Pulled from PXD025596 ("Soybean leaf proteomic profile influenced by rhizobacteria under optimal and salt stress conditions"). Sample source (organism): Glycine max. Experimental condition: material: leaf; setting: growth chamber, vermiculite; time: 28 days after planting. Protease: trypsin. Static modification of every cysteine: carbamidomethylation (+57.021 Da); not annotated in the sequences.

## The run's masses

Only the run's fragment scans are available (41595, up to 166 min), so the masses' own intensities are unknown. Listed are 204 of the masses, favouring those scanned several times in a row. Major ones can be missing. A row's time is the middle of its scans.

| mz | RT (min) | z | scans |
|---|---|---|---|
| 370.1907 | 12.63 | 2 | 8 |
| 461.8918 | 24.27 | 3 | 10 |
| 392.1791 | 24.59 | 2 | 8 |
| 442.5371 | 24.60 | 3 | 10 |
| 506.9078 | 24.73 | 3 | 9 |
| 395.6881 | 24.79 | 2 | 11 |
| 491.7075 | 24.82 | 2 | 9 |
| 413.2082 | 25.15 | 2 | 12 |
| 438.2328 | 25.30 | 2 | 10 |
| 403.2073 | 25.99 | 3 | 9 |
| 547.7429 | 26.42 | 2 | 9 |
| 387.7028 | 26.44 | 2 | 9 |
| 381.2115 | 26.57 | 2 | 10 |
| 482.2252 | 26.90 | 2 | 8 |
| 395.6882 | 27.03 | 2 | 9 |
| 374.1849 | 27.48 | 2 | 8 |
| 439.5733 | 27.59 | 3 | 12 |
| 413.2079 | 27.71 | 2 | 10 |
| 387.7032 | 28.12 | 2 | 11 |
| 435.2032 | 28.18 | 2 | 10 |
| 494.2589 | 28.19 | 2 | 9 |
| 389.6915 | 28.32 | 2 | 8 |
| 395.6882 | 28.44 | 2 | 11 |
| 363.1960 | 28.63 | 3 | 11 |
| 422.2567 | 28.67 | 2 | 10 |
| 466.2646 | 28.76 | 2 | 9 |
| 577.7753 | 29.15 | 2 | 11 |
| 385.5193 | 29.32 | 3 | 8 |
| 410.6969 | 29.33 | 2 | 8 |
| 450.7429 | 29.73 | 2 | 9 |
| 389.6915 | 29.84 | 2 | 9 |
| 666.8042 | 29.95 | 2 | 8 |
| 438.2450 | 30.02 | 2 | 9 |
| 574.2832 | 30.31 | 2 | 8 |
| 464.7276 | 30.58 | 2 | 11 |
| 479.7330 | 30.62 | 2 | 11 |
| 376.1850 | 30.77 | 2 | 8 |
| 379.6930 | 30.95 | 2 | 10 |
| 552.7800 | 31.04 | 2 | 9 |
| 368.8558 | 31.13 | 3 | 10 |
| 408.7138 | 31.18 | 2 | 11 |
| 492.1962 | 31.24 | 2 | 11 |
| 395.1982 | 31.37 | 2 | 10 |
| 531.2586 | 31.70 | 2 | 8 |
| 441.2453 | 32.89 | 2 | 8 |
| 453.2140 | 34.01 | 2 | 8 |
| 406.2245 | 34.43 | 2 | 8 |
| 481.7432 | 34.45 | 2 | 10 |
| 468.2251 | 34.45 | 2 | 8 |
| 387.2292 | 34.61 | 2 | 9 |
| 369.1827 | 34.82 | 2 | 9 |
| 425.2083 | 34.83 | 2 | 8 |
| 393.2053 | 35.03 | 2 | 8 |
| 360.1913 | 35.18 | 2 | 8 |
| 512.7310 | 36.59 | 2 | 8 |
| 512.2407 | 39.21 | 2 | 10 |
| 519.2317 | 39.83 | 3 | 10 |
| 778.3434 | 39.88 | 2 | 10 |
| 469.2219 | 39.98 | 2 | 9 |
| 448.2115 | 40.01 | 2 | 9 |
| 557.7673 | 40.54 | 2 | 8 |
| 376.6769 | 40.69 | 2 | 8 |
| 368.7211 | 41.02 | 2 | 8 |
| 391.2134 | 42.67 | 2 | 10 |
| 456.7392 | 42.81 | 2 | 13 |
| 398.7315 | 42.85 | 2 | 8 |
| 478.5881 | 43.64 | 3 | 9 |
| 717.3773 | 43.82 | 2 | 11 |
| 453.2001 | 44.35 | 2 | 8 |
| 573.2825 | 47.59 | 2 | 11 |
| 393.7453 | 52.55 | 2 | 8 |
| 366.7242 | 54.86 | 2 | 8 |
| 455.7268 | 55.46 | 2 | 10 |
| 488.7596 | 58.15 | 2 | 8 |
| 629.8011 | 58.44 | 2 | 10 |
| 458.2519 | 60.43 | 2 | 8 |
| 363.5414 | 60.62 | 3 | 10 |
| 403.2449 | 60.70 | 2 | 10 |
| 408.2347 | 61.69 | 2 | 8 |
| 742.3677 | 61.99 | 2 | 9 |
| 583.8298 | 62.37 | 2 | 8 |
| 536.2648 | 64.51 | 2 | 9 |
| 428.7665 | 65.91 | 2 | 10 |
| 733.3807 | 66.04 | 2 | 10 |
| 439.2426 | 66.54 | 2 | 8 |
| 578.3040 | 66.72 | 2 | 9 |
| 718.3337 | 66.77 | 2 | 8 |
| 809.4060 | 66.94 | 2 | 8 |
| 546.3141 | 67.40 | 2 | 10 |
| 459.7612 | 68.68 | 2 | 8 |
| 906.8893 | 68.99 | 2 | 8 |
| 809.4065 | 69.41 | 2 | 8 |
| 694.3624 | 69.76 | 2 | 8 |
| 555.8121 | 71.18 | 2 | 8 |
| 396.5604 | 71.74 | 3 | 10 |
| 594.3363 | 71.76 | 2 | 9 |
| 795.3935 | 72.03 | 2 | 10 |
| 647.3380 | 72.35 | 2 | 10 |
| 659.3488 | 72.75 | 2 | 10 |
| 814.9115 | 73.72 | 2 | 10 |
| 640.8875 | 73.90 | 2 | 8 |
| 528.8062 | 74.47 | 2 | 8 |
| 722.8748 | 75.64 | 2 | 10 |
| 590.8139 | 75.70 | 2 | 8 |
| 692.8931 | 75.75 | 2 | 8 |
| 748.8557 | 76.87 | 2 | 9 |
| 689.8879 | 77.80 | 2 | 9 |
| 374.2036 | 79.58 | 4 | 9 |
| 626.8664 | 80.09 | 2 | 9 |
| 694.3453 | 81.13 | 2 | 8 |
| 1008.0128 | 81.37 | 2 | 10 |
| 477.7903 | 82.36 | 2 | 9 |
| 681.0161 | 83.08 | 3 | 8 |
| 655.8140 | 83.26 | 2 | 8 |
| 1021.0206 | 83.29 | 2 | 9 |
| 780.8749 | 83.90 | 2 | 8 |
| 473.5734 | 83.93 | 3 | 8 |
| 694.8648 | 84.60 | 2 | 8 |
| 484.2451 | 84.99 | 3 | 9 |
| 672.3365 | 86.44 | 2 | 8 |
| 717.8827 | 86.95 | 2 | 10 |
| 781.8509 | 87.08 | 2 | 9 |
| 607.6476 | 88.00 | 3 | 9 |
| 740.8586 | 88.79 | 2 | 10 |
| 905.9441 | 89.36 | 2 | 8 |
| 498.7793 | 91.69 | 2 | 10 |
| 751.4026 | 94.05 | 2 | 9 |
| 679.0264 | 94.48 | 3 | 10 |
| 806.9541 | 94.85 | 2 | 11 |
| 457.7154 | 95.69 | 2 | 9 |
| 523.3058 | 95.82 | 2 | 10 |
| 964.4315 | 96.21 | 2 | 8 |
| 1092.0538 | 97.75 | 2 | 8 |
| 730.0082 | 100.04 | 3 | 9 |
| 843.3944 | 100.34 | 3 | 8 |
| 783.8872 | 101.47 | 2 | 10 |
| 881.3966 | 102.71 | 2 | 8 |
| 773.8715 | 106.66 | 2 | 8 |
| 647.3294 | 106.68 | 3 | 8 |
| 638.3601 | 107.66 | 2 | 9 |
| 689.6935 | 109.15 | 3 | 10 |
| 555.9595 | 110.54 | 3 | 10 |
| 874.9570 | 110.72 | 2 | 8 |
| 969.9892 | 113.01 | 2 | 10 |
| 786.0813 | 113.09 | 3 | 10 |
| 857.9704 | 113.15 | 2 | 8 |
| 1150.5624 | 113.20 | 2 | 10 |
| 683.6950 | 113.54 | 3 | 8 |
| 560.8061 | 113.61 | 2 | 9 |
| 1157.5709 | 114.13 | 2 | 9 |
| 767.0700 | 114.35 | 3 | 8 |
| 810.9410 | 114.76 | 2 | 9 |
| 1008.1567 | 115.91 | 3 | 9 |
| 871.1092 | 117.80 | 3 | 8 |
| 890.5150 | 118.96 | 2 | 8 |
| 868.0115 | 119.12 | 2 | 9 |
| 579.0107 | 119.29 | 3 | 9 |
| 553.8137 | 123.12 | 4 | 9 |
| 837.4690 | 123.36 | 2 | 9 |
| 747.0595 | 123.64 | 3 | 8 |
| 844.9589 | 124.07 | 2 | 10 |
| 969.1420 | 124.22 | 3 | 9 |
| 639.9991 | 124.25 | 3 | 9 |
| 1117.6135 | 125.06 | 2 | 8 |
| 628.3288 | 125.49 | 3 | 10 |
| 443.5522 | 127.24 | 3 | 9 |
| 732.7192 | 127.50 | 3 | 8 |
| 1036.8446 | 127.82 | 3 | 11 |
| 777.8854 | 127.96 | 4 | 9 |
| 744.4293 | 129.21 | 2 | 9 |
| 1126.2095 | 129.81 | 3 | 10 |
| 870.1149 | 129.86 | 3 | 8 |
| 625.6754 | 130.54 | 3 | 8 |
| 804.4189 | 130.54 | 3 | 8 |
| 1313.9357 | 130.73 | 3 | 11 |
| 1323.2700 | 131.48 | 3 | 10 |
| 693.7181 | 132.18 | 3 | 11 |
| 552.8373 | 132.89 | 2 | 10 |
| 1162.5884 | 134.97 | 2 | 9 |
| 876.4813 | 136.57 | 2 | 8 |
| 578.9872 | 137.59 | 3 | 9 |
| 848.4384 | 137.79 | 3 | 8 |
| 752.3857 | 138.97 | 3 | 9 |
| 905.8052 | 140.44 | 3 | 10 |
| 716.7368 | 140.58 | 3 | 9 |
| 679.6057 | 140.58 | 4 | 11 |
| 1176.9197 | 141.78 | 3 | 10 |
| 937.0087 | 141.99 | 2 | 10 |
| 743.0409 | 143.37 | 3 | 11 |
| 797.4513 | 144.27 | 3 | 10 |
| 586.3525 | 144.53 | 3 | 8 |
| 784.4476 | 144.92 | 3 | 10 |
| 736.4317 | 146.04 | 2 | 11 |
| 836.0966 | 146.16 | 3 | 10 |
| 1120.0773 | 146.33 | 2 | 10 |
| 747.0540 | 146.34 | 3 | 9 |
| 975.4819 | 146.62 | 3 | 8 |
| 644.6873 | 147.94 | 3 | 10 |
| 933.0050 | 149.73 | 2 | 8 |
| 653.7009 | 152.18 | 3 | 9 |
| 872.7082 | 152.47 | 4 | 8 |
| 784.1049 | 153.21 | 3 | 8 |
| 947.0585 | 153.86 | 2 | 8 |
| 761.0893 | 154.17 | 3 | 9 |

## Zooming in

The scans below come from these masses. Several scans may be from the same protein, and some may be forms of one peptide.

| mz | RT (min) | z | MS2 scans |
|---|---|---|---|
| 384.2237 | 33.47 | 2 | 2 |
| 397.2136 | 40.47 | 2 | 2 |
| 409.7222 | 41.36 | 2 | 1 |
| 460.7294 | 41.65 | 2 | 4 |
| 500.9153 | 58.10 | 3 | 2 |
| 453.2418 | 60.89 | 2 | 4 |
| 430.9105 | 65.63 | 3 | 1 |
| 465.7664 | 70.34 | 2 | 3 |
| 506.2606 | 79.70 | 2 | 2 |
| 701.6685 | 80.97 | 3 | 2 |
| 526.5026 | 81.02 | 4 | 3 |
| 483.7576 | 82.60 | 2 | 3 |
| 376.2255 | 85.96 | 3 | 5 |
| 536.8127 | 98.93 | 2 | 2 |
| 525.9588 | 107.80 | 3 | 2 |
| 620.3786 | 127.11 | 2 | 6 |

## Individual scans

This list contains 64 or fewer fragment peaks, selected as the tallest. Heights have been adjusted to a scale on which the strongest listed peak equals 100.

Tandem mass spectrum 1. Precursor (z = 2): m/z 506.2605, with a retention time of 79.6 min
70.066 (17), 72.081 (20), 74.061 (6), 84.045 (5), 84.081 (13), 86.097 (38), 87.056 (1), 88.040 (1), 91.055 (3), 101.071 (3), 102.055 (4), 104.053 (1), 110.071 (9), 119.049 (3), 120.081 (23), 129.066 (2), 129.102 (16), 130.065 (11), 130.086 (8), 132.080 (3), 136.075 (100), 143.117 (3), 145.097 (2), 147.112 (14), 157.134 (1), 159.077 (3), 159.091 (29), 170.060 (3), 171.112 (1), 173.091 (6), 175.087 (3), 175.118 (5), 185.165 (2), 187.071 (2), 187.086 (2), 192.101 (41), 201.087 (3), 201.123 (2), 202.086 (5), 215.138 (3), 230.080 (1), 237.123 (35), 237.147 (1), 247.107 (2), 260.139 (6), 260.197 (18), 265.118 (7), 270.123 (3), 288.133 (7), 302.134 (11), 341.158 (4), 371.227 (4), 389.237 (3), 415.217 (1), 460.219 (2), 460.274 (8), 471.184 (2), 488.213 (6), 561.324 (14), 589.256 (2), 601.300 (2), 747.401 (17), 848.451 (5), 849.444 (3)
Ranking:
1. YTWTAEIK	high
Annotation: 136.075 immonium Y | 86.097 immonium L/I | 237.123 a2 | 159.091 immonium W | 260.197 y2 | 747.401 y6 | 129.102 y1-H2O | 147.112 y1 | 561.324 y5 | 84.081 immonium K-NH3 | 302.134 int(TAE) | 460.274 y4 | 130.086 y1-NH3 | 265.118 b2 | 288.133 int(TW) | 260.139 int(TW-CO) | 488.213 int(WTAE) | 173.091 int(TA) | 74.061 immonium T | 84.045 immonium E-H2O | 848.451 y7 | 371.227 y3-H2O | 102.055 immonium E | 201.087 int(AE) | 389.237 y3 | 270.123 int(TW-H2O) | 247.107 b2-H2O | 145.097 int(TA-CO) | 460.219 int(TWTA) | 415.217 int(TAEI)

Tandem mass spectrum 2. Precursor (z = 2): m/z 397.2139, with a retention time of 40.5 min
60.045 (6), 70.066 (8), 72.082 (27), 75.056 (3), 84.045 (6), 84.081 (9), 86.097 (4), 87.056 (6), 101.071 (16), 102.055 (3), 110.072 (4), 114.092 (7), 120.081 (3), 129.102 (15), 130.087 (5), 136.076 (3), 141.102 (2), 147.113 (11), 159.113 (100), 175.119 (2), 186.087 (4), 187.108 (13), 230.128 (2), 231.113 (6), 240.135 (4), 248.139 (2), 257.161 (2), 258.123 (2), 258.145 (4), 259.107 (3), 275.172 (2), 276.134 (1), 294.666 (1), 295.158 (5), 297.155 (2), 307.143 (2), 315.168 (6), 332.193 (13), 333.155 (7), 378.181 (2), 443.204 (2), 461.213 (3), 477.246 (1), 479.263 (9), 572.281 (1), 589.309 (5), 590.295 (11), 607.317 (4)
Ranking:
1. SVQFGQK	high
Annotation: 159.113 a2 | 72.082 immonium V | 101.071 immonium Q | 129.102 y1-H2O | 187.108 b2 | 332.193 y3 | 147.113 y1 | 590.295 y5-NH3 | 84.081 immonium K-NH3 | 479.263 y4 | 333.155 int(QFG) | 84.045 immonium Q-NH3 | 315.168 b3 | 60.045 a1 | 130.087 y1-NH3 | 607.317 y5 | 258.145 y2-NH3 | 186.087 int(GQ) | 240.135 y4 2+ | 120.081 immonium F | 461.213 int(QFGQ) | 297.155 b3-H2O | 248.139 int(QF-CO) | 275.172 y2 | 257.161 y2-H2O | 276.134 int(QF)

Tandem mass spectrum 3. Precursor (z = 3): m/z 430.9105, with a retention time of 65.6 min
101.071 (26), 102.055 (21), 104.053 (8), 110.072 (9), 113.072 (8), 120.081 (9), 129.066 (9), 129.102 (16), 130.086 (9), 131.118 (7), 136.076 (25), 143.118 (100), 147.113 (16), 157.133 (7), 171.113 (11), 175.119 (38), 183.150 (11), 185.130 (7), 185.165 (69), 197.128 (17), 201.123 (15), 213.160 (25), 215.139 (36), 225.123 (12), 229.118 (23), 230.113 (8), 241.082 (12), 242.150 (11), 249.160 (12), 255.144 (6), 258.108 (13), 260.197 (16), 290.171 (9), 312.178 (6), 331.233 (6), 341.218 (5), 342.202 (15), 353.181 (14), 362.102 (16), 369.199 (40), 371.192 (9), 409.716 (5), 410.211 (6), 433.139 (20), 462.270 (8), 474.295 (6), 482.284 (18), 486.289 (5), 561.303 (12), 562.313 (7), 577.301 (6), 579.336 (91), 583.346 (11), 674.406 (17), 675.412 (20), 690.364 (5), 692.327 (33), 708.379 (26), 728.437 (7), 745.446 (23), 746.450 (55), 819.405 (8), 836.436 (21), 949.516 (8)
Ranking:
1. IVEIQEPIGHR	high
Annotation: 579.336 y5 | 185.165 a2 | 369.199 y3 | 175.119 y1 | 708.379 y6 | 101.071 immonium Q | 213.160 b2 | 102.055 immonium E | 836.436 y7 | 482.284 y4 | 342.202 b3 | 353.181 int(EIQ-H2O) | 583.346 b5 | 110.072 immonium H | 371.192 int(EIQ) | 290.171 y5 2+ | 819.405 y7-NH3 | 949.516 y8 | 562.313 y5-NH3 | 410.211 y7-NH3 2+ | 312.178 y2 | 409.716 y7-H2O 2+ | 690.364 y6-H2O

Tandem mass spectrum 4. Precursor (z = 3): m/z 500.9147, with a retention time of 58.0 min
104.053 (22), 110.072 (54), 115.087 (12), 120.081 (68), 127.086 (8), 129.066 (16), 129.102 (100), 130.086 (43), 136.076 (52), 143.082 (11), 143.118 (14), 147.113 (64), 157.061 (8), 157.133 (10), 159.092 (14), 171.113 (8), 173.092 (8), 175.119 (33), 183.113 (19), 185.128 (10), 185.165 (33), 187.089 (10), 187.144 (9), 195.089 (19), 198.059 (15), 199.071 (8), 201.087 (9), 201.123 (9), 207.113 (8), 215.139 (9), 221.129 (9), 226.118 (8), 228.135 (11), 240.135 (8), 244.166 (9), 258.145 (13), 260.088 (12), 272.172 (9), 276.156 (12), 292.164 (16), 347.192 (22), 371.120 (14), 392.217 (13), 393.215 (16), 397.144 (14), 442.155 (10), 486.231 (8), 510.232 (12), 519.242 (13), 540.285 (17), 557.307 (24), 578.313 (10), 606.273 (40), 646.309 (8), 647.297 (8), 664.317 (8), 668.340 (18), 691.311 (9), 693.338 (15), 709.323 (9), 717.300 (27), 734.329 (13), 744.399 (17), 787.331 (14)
Ranking:
1. KYTFQVQSGDAEK	high
Annotation: 129.102 y1-H2O | 120.081 immonium F | 147.113 y1 | 136.076 immonium Y | 130.086 y1-NH3 | 606.273 y6 | 717.300 y7-NH3 | 347.192 y3 | 668.340 b5 | 540.285 b4 | 292.164 b2 | 393.215 b3 | 519.242 y5 | 734.329 y7 | 258.145 y2-H2O | 260.088 int(SGD) | 276.156 y2

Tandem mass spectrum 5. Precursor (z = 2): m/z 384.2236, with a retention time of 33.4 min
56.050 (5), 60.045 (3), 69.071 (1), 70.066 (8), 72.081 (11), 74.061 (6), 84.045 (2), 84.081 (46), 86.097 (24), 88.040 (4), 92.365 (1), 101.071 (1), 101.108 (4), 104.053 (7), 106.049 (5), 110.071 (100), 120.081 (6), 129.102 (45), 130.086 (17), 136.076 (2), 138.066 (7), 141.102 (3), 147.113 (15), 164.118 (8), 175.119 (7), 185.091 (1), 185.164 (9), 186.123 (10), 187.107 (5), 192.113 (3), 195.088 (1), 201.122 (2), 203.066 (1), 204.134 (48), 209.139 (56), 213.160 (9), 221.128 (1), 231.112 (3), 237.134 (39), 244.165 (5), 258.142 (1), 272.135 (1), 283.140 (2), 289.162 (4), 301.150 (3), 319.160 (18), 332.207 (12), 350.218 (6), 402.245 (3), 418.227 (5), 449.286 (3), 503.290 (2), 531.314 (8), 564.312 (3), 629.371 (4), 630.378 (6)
Ranking:
1. HVLVDGK	high
Annotation: 110.071 immonium H | 209.139 a2 | 204.134 y2 | 84.081 immonium K-NH3 | 129.102 y1-H2O | 237.134 b2 | 86.097 immonium L/I | 319.160 y3 | 130.086 y1-NH3 | 147.113 y1 | 332.207 b3-H2O | 72.081 immonium V | 186.123 y2-H2O | 213.160 int(VL) | 185.164 int(VL-CO) | 531.314 y5 | 630.378 y6 | 350.218 b3 | 418.227 y4 | 187.107 y2-NH3 | 88.040 immonium D | 101.108 immonium K | 301.150 y3-H2O | 449.286 b4 | 564.312 b5

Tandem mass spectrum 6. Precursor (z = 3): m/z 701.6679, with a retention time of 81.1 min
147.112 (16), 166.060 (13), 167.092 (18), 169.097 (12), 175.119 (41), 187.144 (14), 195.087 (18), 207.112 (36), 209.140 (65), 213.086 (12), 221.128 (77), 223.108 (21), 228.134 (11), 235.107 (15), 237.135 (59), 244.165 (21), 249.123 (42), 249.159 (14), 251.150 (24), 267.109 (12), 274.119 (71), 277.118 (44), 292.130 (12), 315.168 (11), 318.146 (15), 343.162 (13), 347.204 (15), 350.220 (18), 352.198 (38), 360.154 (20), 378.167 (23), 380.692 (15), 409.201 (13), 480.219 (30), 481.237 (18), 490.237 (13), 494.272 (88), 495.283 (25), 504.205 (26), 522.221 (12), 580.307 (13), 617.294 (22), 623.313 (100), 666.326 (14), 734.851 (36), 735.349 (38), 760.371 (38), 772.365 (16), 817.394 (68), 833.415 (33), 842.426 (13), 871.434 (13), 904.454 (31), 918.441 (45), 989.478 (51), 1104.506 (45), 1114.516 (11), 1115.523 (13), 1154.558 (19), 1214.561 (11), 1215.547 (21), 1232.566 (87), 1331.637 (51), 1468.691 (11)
Ranking:
1. GSFETIHVQDATGHEFATR	high
Annotation: 623.313 y5 | 494.272 y4 | 1232.566 y11 | 274.119 b3-H2O | 817.394 y7 | 209.140 int(HV-CO) | 237.135 int(HV) | 989.478 y9 | 1331.637 y12 | 1104.506 y10 | 918.441 y8 | 277.118 int(FE) | 249.123 int(FE-CO) | 175.119 y1 | 352.198 int(TIH) | 760.371 y6 | 735.349 y13 2+ isotope | 734.851 y13 2+ | 207.112 int(SF-CO) | 480.219 int(HVQD) | 504.205 b5-H2O | 251.150 int(IH) | 378.167 int(FET) | 617.294 b6-H2O | 1215.547 y11-NH3 | 360.154 int(FET-H2O) | 481.237 int(ETIH) | 167.092 int(GH-CO) | 350.220 int(IHV) | 195.087 int(GH) | 772.365 b7 | 347.204 y3 | 380.692 y6 2+ | 235.107 int(SF) | 666.326 y12 2+ | 871.434 b8 | 1115.523 b10 isotope | 343.162 int(VQD) | 409.201 y7 2+ | 522.221 b5 | 267.109 int(HE) | 292.130 b3 | 228.134 int(VQ) | 1468.691 y13 | 1114.516 b10 | 1214.561 y11-H2O

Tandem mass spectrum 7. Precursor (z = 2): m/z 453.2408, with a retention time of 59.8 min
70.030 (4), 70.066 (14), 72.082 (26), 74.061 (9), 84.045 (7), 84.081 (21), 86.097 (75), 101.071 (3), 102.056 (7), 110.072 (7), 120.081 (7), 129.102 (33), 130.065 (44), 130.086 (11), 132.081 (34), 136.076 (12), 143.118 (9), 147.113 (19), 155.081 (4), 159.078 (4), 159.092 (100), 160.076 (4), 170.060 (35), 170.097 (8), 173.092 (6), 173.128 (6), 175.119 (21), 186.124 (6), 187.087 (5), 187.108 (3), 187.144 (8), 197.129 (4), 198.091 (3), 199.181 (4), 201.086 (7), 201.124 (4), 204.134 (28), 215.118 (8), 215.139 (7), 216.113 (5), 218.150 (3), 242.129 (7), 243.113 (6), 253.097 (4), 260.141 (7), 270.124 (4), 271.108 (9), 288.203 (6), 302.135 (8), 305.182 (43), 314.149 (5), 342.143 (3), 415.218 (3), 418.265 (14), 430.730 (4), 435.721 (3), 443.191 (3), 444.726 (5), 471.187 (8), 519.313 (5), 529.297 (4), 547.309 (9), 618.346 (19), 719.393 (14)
Ranking:
1. WTAEITGK	high
Annotation: 159.092 immonium W | 86.097 immonium L/I | 305.182 y3 | 129.102 y1-H2O | 204.134 y2 | 84.081 immonium K-NH3 | 618.346 y6 | 147.113 y1 | 418.265 y4 | 719.393 y7 | 130.086 y1-NH3 | 74.061 immonium T | 547.309 y5 | 187.144 int(IT-CO) | 302.135 int(TAE) | 84.045 immonium E-H2O | 201.086 int(AE) | 215.139 int(IT) | 260.141 a2 | 102.056 immonium E | 173.092 int(TA) | 186.124 y2-H2O | 444.726 precursor-NH3 2+ | 197.129 int(IT-H2O) | 159.078 int(TG) | 201.124 y4-NH3 2+ | 155.081 int(TA-H2O) | 529.297 y5-H2O | 270.124 b2-H2O | 187.108 y2-NH3 | 415.218 int(TAEI)

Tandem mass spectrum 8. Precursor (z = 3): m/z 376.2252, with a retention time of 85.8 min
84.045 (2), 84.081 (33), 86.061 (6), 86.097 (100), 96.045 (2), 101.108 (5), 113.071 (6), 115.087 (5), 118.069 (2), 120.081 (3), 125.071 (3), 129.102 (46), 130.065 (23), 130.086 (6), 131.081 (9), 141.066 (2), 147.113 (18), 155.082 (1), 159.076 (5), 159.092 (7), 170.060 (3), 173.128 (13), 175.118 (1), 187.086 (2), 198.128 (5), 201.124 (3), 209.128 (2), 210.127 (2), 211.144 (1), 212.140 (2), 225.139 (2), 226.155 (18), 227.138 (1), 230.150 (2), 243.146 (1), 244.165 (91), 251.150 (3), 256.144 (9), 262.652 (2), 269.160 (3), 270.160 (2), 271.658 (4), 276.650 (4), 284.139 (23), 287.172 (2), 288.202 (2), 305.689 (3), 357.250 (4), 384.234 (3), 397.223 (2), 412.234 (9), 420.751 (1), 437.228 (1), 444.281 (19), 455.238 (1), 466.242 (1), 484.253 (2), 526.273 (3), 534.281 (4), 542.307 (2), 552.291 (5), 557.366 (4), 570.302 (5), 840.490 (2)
Ranking:
1. GTKPWISLPK	high
Annotation: 86.097 immonium L/I | 244.165 y2 | 129.102 y1-H2O | 84.081 immonium K-NH3 | 284.139 int(PW) | 444.281 y4 | 147.113 y1 | 226.155 y2-H2O | 173.128 int(IS-CO) | 131.081 a2 | 256.144 int(PW-CO) | 412.234 y7-NH3 2+ | 159.092 immonium W | 130.086 y1-NH3 | 570.302 b5 | 159.076 b2 | 552.291 b5-H2O | 101.108 immonium K | 357.250 y3 | 557.366 y5 | 276.650 b5-H2O 2+ | 201.124 int(IS) | 269.160 b3-H2O | 542.307 a5 | 397.223 int(PWI) | 287.172 b3 | 212.140 int(TK-H2O) | 230.150 int(TK) | 840.490 y7 | 484.253 int(PWIS) | 141.066 b2-H2O | 420.751 y7 2+ | 211.144 int(LP) | 227.138 y2-NH3

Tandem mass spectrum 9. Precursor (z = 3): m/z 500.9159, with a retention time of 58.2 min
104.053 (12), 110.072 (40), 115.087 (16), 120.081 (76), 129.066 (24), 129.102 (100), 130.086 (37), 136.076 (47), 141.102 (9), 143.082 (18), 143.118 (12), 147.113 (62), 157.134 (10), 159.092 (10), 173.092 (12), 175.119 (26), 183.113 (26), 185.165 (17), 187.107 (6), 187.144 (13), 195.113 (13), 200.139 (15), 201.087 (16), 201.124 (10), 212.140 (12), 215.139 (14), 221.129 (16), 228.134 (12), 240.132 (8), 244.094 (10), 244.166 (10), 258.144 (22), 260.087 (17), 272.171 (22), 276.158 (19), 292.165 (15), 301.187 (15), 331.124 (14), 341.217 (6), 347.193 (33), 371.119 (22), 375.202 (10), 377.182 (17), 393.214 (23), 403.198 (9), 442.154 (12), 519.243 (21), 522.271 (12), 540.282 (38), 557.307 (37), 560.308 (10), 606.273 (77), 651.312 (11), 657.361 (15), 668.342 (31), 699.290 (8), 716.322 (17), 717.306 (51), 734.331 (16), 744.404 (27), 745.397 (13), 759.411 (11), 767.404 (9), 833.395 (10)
The same precursor as scan 4 and at about the same time. Shared peaks include that scan's b4, b5, y1, y2, y3, y5, y6 and y7.
Ranking:
1. KYTFQVQSGDAEK	high
Annotation: 129.102 y1-H2O | 606.273 y6 | 120.081 immonium F | 147.113 y1 | 717.306 y7-NH3 | 136.076 immonium Y | 540.282 b4 | 130.086 y1-NH3 | 347.193 y3 | 668.342 b5 | 393.214 b3 | 258.144 y2-H2O | 519.243 y5 | 276.158 y2 | 716.322 y7-H2O | 260.087 int(SGD) | 377.182 int(TFQ) | 201.087 int(AE) | 734.331 y7 | 200.139 int(QV-CO) | 292.165 b2 | 331.124 int(SGDA) | 522.271 b4-H2O | 173.092 int(AE-CO) | 228.134 int(QV) | 651.312 b5-NH3 | 375.202 b3-H2O | 833.395 y8 | 244.094 int(GDA) | 767.404 b6

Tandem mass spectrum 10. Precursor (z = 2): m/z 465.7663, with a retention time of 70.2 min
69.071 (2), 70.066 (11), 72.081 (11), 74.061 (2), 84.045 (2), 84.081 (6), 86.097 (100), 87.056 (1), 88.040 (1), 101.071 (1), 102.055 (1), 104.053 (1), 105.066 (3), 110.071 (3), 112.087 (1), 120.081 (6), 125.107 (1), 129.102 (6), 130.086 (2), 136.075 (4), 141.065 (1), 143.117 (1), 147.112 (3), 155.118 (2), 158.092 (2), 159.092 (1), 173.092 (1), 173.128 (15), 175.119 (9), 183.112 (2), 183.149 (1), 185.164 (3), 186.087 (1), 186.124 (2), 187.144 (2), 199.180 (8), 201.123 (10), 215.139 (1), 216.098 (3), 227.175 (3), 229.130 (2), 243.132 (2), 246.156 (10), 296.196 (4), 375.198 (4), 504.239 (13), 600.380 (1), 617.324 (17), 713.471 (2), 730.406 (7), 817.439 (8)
Ranking:
1. LSIIEEAR	high
Annotation: 86.097 immonium L/I | 617.324 y5 | 173.128 a2 | 504.239 y4 | 246.156 y2 | 201.123 b2 | 175.119 y1 | 199.180 int(II-CO) | 817.439 y7 | 730.406 y6 | 296.196 b3-H2O | 375.198 y3 | 227.175 int(II) | 158.092 y1-NH3 | 84.045 immonium E-H2O | 183.112 b2-H2O | 229.130 y2-NH3 | 243.132 int(IE) | 102.055 immonium E | 215.139 int(IE-CO) | 112.087 immonium R-NH3

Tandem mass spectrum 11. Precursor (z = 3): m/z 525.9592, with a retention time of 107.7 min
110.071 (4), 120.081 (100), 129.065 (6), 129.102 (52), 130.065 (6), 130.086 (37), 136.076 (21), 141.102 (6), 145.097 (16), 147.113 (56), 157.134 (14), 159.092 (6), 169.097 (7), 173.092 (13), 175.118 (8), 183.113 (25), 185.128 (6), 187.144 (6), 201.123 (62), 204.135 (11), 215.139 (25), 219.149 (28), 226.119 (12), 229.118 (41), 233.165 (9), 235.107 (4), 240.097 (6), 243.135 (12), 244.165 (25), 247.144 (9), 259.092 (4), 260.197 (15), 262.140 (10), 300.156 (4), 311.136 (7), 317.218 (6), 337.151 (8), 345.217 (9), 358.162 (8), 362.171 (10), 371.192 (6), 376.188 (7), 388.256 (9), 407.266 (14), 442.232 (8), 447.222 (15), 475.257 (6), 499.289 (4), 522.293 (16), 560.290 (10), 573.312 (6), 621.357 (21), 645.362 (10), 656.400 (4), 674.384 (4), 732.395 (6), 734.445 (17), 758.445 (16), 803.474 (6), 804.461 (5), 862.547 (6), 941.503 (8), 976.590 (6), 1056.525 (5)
Ranking:
1. LDLEENKIVDFIK	high
Annotation: 120.081 immonium F | 201.123 a2 | 147.113 y1 | 129.102 y1-H2O | 229.118 b2 | 130.086 y1-NH3 | 215.139 int(LE-CO) | 621.357 y5 | 734.445 y6 | 522.293 y4 | 260.197 y2 | 407.266 y3 | 243.135 int(LE) | 204.135 y3 2+ | 362.171 int(VDF) | 358.162 int(DLE) | 376.188 int(DFI) | 475.257 int(IVDF) | 976.590 y8 | 862.547 y7 | 259.092 int(EE) | 674.384 y11 2+

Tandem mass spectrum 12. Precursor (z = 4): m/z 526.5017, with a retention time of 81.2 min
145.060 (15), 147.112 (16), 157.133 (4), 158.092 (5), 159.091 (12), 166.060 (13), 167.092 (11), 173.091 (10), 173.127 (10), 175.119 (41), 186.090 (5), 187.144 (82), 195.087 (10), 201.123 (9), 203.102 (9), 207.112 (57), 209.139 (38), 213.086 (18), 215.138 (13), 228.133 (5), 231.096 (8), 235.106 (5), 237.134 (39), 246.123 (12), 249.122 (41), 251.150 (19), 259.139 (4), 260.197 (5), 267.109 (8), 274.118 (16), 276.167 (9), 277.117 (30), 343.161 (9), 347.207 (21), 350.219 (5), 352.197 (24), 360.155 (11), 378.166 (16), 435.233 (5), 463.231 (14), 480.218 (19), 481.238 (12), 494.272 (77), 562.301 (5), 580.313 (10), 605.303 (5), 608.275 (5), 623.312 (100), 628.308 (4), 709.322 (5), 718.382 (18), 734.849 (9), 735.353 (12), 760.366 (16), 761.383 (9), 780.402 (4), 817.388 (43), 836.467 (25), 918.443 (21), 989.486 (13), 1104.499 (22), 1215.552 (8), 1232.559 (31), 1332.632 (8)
The same neutral mass as scan 6, in a different charge state and at about the same time. The peaks in common include scan 6's y5, y6, y7, y8, y9, y10, y11 and y13 2+.
Ranking:
1. GSFETIHVQDATGHEFATR	high
Annotation: 623.312 y5 | 494.272 y4 | 817.388 y7 | 175.119 y1 | 1232.559 y11 | 352.197 int(TIH) | 1104.499 y10 | 347.207 y3 | 918.443 y8 | 480.218 int(HVQD) | 274.118 b3-H2O | 378.166 int(FET) | 760.366 y6 | 145.060 b2 | 989.486 y9 | 481.238 int(ETIH) | 735.353 y13 2+ isotope | 360.155 int(FET-H2O) | 734.849 y13 2+ | 276.167 y2 | 343.161 int(VQD) | 1215.552 y11-NH3 | 158.092 y1-NH3 | 605.303 y5-H2O | 350.219 int(IHV) | 608.275 y11-NH3 2+ | 259.139 y2-NH3

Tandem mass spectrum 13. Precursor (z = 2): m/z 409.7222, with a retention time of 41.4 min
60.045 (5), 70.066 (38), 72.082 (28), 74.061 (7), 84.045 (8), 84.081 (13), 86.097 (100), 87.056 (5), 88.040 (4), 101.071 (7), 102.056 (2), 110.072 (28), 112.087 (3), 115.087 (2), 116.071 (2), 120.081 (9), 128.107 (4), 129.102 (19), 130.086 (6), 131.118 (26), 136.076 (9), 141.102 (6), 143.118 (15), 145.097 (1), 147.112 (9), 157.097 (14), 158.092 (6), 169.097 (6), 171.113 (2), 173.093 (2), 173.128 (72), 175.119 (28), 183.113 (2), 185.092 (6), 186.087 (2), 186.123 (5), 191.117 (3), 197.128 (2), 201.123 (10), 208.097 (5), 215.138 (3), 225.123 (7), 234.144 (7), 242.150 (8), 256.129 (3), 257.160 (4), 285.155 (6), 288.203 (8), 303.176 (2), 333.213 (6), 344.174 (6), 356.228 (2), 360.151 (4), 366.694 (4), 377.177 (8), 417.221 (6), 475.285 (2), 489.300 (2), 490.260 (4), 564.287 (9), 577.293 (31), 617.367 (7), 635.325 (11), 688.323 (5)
Ranking:
1. LQSLSDR	low
Annotation: 86.097 immonium L/I | 577.293 y5 | 175.119 y1 | 242.150 b2 | 377.177 y3 | 84.045 immonium Q-NH3 | 225.123 b2-NH3 | 101.071 immonium Q | 158.092 y1-NH3 | 344.174 y6-H2O 2+ | 688.323 y6-NH3 | 60.045 immonium S | 360.151 y3-NH3 | 88.040 immonium D | 490.260 y4 | 112.087 immonium R-NH3

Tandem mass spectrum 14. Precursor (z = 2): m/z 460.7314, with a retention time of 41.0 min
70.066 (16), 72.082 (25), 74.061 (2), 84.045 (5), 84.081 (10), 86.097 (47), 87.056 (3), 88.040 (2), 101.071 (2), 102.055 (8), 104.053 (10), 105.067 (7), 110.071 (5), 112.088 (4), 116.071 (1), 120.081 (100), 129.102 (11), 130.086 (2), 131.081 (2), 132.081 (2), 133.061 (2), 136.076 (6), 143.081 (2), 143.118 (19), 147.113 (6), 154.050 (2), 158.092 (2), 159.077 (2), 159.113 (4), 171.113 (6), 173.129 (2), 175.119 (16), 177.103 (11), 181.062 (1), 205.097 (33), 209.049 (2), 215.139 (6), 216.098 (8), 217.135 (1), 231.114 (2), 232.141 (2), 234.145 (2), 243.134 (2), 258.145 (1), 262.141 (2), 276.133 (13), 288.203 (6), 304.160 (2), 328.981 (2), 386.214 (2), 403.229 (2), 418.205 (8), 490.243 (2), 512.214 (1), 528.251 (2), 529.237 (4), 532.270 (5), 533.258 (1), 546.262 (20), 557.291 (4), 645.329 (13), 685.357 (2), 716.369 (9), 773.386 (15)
Ranking:
1. FGAVQNER	high
Annotation: 120.081 immonium F | 205.097 b2 | 72.082 immonium V | 546.262 y4 | 143.118 int(AV-CO) | 175.119 y1 | 773.386 y7 | 276.133 b3 | 645.329 y5 | 177.103 a2 | 716.369 y6 | 102.055 immonium E | 418.205 y3 | 171.113 int(AV) | 84.045 immonium E-H2O | 529.237 y4-NH3 | 112.088 immonium R-NH3 | 87.056 immonium N | 158.092 y1-NH3 | 528.251 y4-H2O | 101.071 immonium Q | 304.160 y2

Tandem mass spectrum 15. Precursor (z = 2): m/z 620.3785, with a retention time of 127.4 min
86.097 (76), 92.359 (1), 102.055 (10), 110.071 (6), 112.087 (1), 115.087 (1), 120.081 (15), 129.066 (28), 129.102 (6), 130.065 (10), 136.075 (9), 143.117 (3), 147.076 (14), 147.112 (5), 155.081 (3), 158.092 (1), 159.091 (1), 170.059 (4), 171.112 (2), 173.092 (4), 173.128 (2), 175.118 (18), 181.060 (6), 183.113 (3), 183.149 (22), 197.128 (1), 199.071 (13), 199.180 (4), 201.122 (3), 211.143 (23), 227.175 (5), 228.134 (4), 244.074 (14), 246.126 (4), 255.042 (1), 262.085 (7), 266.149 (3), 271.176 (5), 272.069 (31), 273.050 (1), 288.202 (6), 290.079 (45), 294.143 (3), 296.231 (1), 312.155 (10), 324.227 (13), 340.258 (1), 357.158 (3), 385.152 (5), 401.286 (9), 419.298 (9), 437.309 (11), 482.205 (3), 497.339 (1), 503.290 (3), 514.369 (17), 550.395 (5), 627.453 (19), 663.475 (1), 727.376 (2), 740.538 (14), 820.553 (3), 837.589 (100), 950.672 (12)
Ranking:
1. ECLPLILILR	high
Annotation: 837.589 y7 | 86.097 immonium L/I | 290.079 b2 | 272.069 b2-H2O | 211.143 int(LP) | 183.149 int(LP-CO) | 627.453 y5 | 175.118 y1 | 514.369 y4 | 740.538 y6 | 324.227 int(LPL) | 950.672 y8 | 437.309 int(LPLI) | 102.055 a1 | 419.298 y7 2+ | 401.286 y3 | 262.085 a2 | 288.202 y2 | 550.395 int(PLILI) | 385.152 b3-H2O | 227.175 int(LI) | 271.176 y2-NH3 | 199.180 int(LI-CO) | 482.205 b4-H2O | 663.475 int(PLILIL) | 112.087 immonium R-NH3 | 340.258 int(LIL) | 497.339 y4-NH3 | 158.092 y1-NH3

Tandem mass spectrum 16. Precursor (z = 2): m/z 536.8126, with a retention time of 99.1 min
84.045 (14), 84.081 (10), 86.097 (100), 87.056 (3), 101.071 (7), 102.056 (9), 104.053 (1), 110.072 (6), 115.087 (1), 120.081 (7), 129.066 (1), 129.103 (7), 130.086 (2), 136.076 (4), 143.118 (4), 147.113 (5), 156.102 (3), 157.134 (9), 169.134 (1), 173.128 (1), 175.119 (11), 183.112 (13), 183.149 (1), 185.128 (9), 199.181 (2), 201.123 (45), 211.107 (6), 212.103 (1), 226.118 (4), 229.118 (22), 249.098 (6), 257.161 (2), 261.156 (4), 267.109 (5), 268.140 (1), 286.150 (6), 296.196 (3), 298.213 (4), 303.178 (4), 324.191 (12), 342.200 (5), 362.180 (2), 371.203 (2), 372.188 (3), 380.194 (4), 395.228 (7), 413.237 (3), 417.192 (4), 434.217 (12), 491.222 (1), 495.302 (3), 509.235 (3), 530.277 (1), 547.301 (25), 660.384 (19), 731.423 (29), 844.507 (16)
Ranking:
1. EVIAILMQR	high
Annotation: 86.097 immonium L/I | 201.123 a2 | 731.423 y6 | 547.301 y4 | 229.118 b2 | 660.384 y5 | 844.507 y7 | 84.045 immonium E-H2O | 324.191 b3-H2O | 434.217 y3 | 175.119 y1 | 157.134 int(IA-CO) | 185.128 int(IA) | 102.056 a1 | 101.071 immonium Q | 395.228 b4-H2O | 286.150 y2-NH3 | 211.107 b2-H2O | 342.200 b3 | 298.213 int(IAI) | 303.178 y2 | 417.192 y3-NH3 | 413.237 b4 | 530.277 y4-NH3 | 104.053 immonium M

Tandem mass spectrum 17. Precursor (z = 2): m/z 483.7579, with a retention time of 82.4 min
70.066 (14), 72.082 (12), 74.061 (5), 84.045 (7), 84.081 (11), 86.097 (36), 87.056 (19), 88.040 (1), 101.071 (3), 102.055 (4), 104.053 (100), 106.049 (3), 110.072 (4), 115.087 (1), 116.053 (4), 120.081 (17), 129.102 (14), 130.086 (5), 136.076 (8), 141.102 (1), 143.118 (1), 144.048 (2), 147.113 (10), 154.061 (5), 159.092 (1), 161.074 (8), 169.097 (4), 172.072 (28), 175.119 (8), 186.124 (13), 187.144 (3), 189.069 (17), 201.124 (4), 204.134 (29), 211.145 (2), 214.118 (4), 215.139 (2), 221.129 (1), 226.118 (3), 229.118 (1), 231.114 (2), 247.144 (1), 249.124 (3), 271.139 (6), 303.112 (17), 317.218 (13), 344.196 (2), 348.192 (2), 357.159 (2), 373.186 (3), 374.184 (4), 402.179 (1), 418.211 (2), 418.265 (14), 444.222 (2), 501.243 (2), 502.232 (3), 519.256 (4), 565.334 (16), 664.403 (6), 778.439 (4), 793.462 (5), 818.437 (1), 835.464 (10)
Ranking:
1. MGNVFTIGK	high
Annotation: 104.053 immonium M | 86.097 immonium L/I | 204.134 y2 | 172.072 int(GN) | 87.056 immonium N | 120.081 immonium F | 303.112 b3 | 189.069 b2 | 565.334 y5 | 129.102 y1-H2O | 418.265 y4 | 186.124 y2-H2O | 317.218 y3 | 72.082 immonium V | 84.081 immonium K-NH3 | 835.464 y8 | 147.113 y1 | 161.074 a2 | 271.139 int(GNV) | 664.403 y6 | 130.086 y1-NH3 | 74.061 immonium T | 214.118 int(NV) | 374.184 a4 | 201.124 y4-NH3 2+ | 778.439 y7 | 187.144 int(TI-CO) | 249.124 int(FT) | 231.114 int(FT-H2O) | 215.139 int(TI) | 348.192 int(VFT) | 418.211 int(GNVF) | 221.129 int(FT-CO) | 402.179 b4 | 247.144 int(VF) | 818.437 y8-NH3

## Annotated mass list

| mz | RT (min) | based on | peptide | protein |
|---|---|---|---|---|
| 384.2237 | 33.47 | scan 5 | HVLVDGK | 40S ribosomal protein S4 (A0A0R4J581) |
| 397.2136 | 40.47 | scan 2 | SVQFGQK | 40S ribosomal protein S4 (A0A0R4J581) |
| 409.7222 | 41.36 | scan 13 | LQSLSDR (uncertain) | CBP, if the peptide is right |
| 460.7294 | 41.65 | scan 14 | FGAVQNER | CBP |
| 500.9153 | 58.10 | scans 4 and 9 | KYTFQVQSGDAEK | CBP |
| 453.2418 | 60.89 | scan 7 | WTAEITGK | CBP |
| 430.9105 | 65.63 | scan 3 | IVEIQEPIGHR | CBP |
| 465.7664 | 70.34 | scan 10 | LSIIEEAR | 40S ribosomal protein S4 (A0A0R4J581) |
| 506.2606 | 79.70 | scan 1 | YTWTAEIK | CBP |
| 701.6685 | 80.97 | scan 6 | GSFETIHVQDATGHEFATR | 40S ribosomal protein S4 (A0A0R4J581) |
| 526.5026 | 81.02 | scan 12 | GSFETIHVQDATGHEFATR | 40S ribosomal protein S4 (A0A0R4J581) |
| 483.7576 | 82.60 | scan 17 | MGNVFTIGK | 40S ribosomal protein S4 (A0A0R4J581) |
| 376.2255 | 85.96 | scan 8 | GTKPWISLPK | 40S ribosomal protein S4 (A0A0R4J581) |
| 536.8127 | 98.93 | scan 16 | EVIAILMQR | 40S ribosomal protein S4 (A0A0R4J581) |
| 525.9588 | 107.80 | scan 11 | LDLEENKIVDFIK | 40S ribosomal protein S4 (A0A0R4J581) |
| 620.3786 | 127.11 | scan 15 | ECLPLILILR | 40S ribosomal protein S4 (A0A0R4J581) |

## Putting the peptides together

- Scans 1, 3, 4, 7, 9 and 14: 5 peptides of Putative calmodulin-binding protein (CBP, A0A0R4J460). These scans cover residues 95-102, 174-181, 190-202, 216-226 and 238-245 of its 402 residues. Scan 13 may belong here too.
- Scans 2, 5, 6, 8, 10, 11, 12, 15, 16 and 17: 9 peptides of 40S ribosomal protein S4 (LOC100811336, A0A0R4J581). These scans cover residues 40-49, 60-75, 128-134, 162-174, 203-240 and 246-253 of its 264 residues.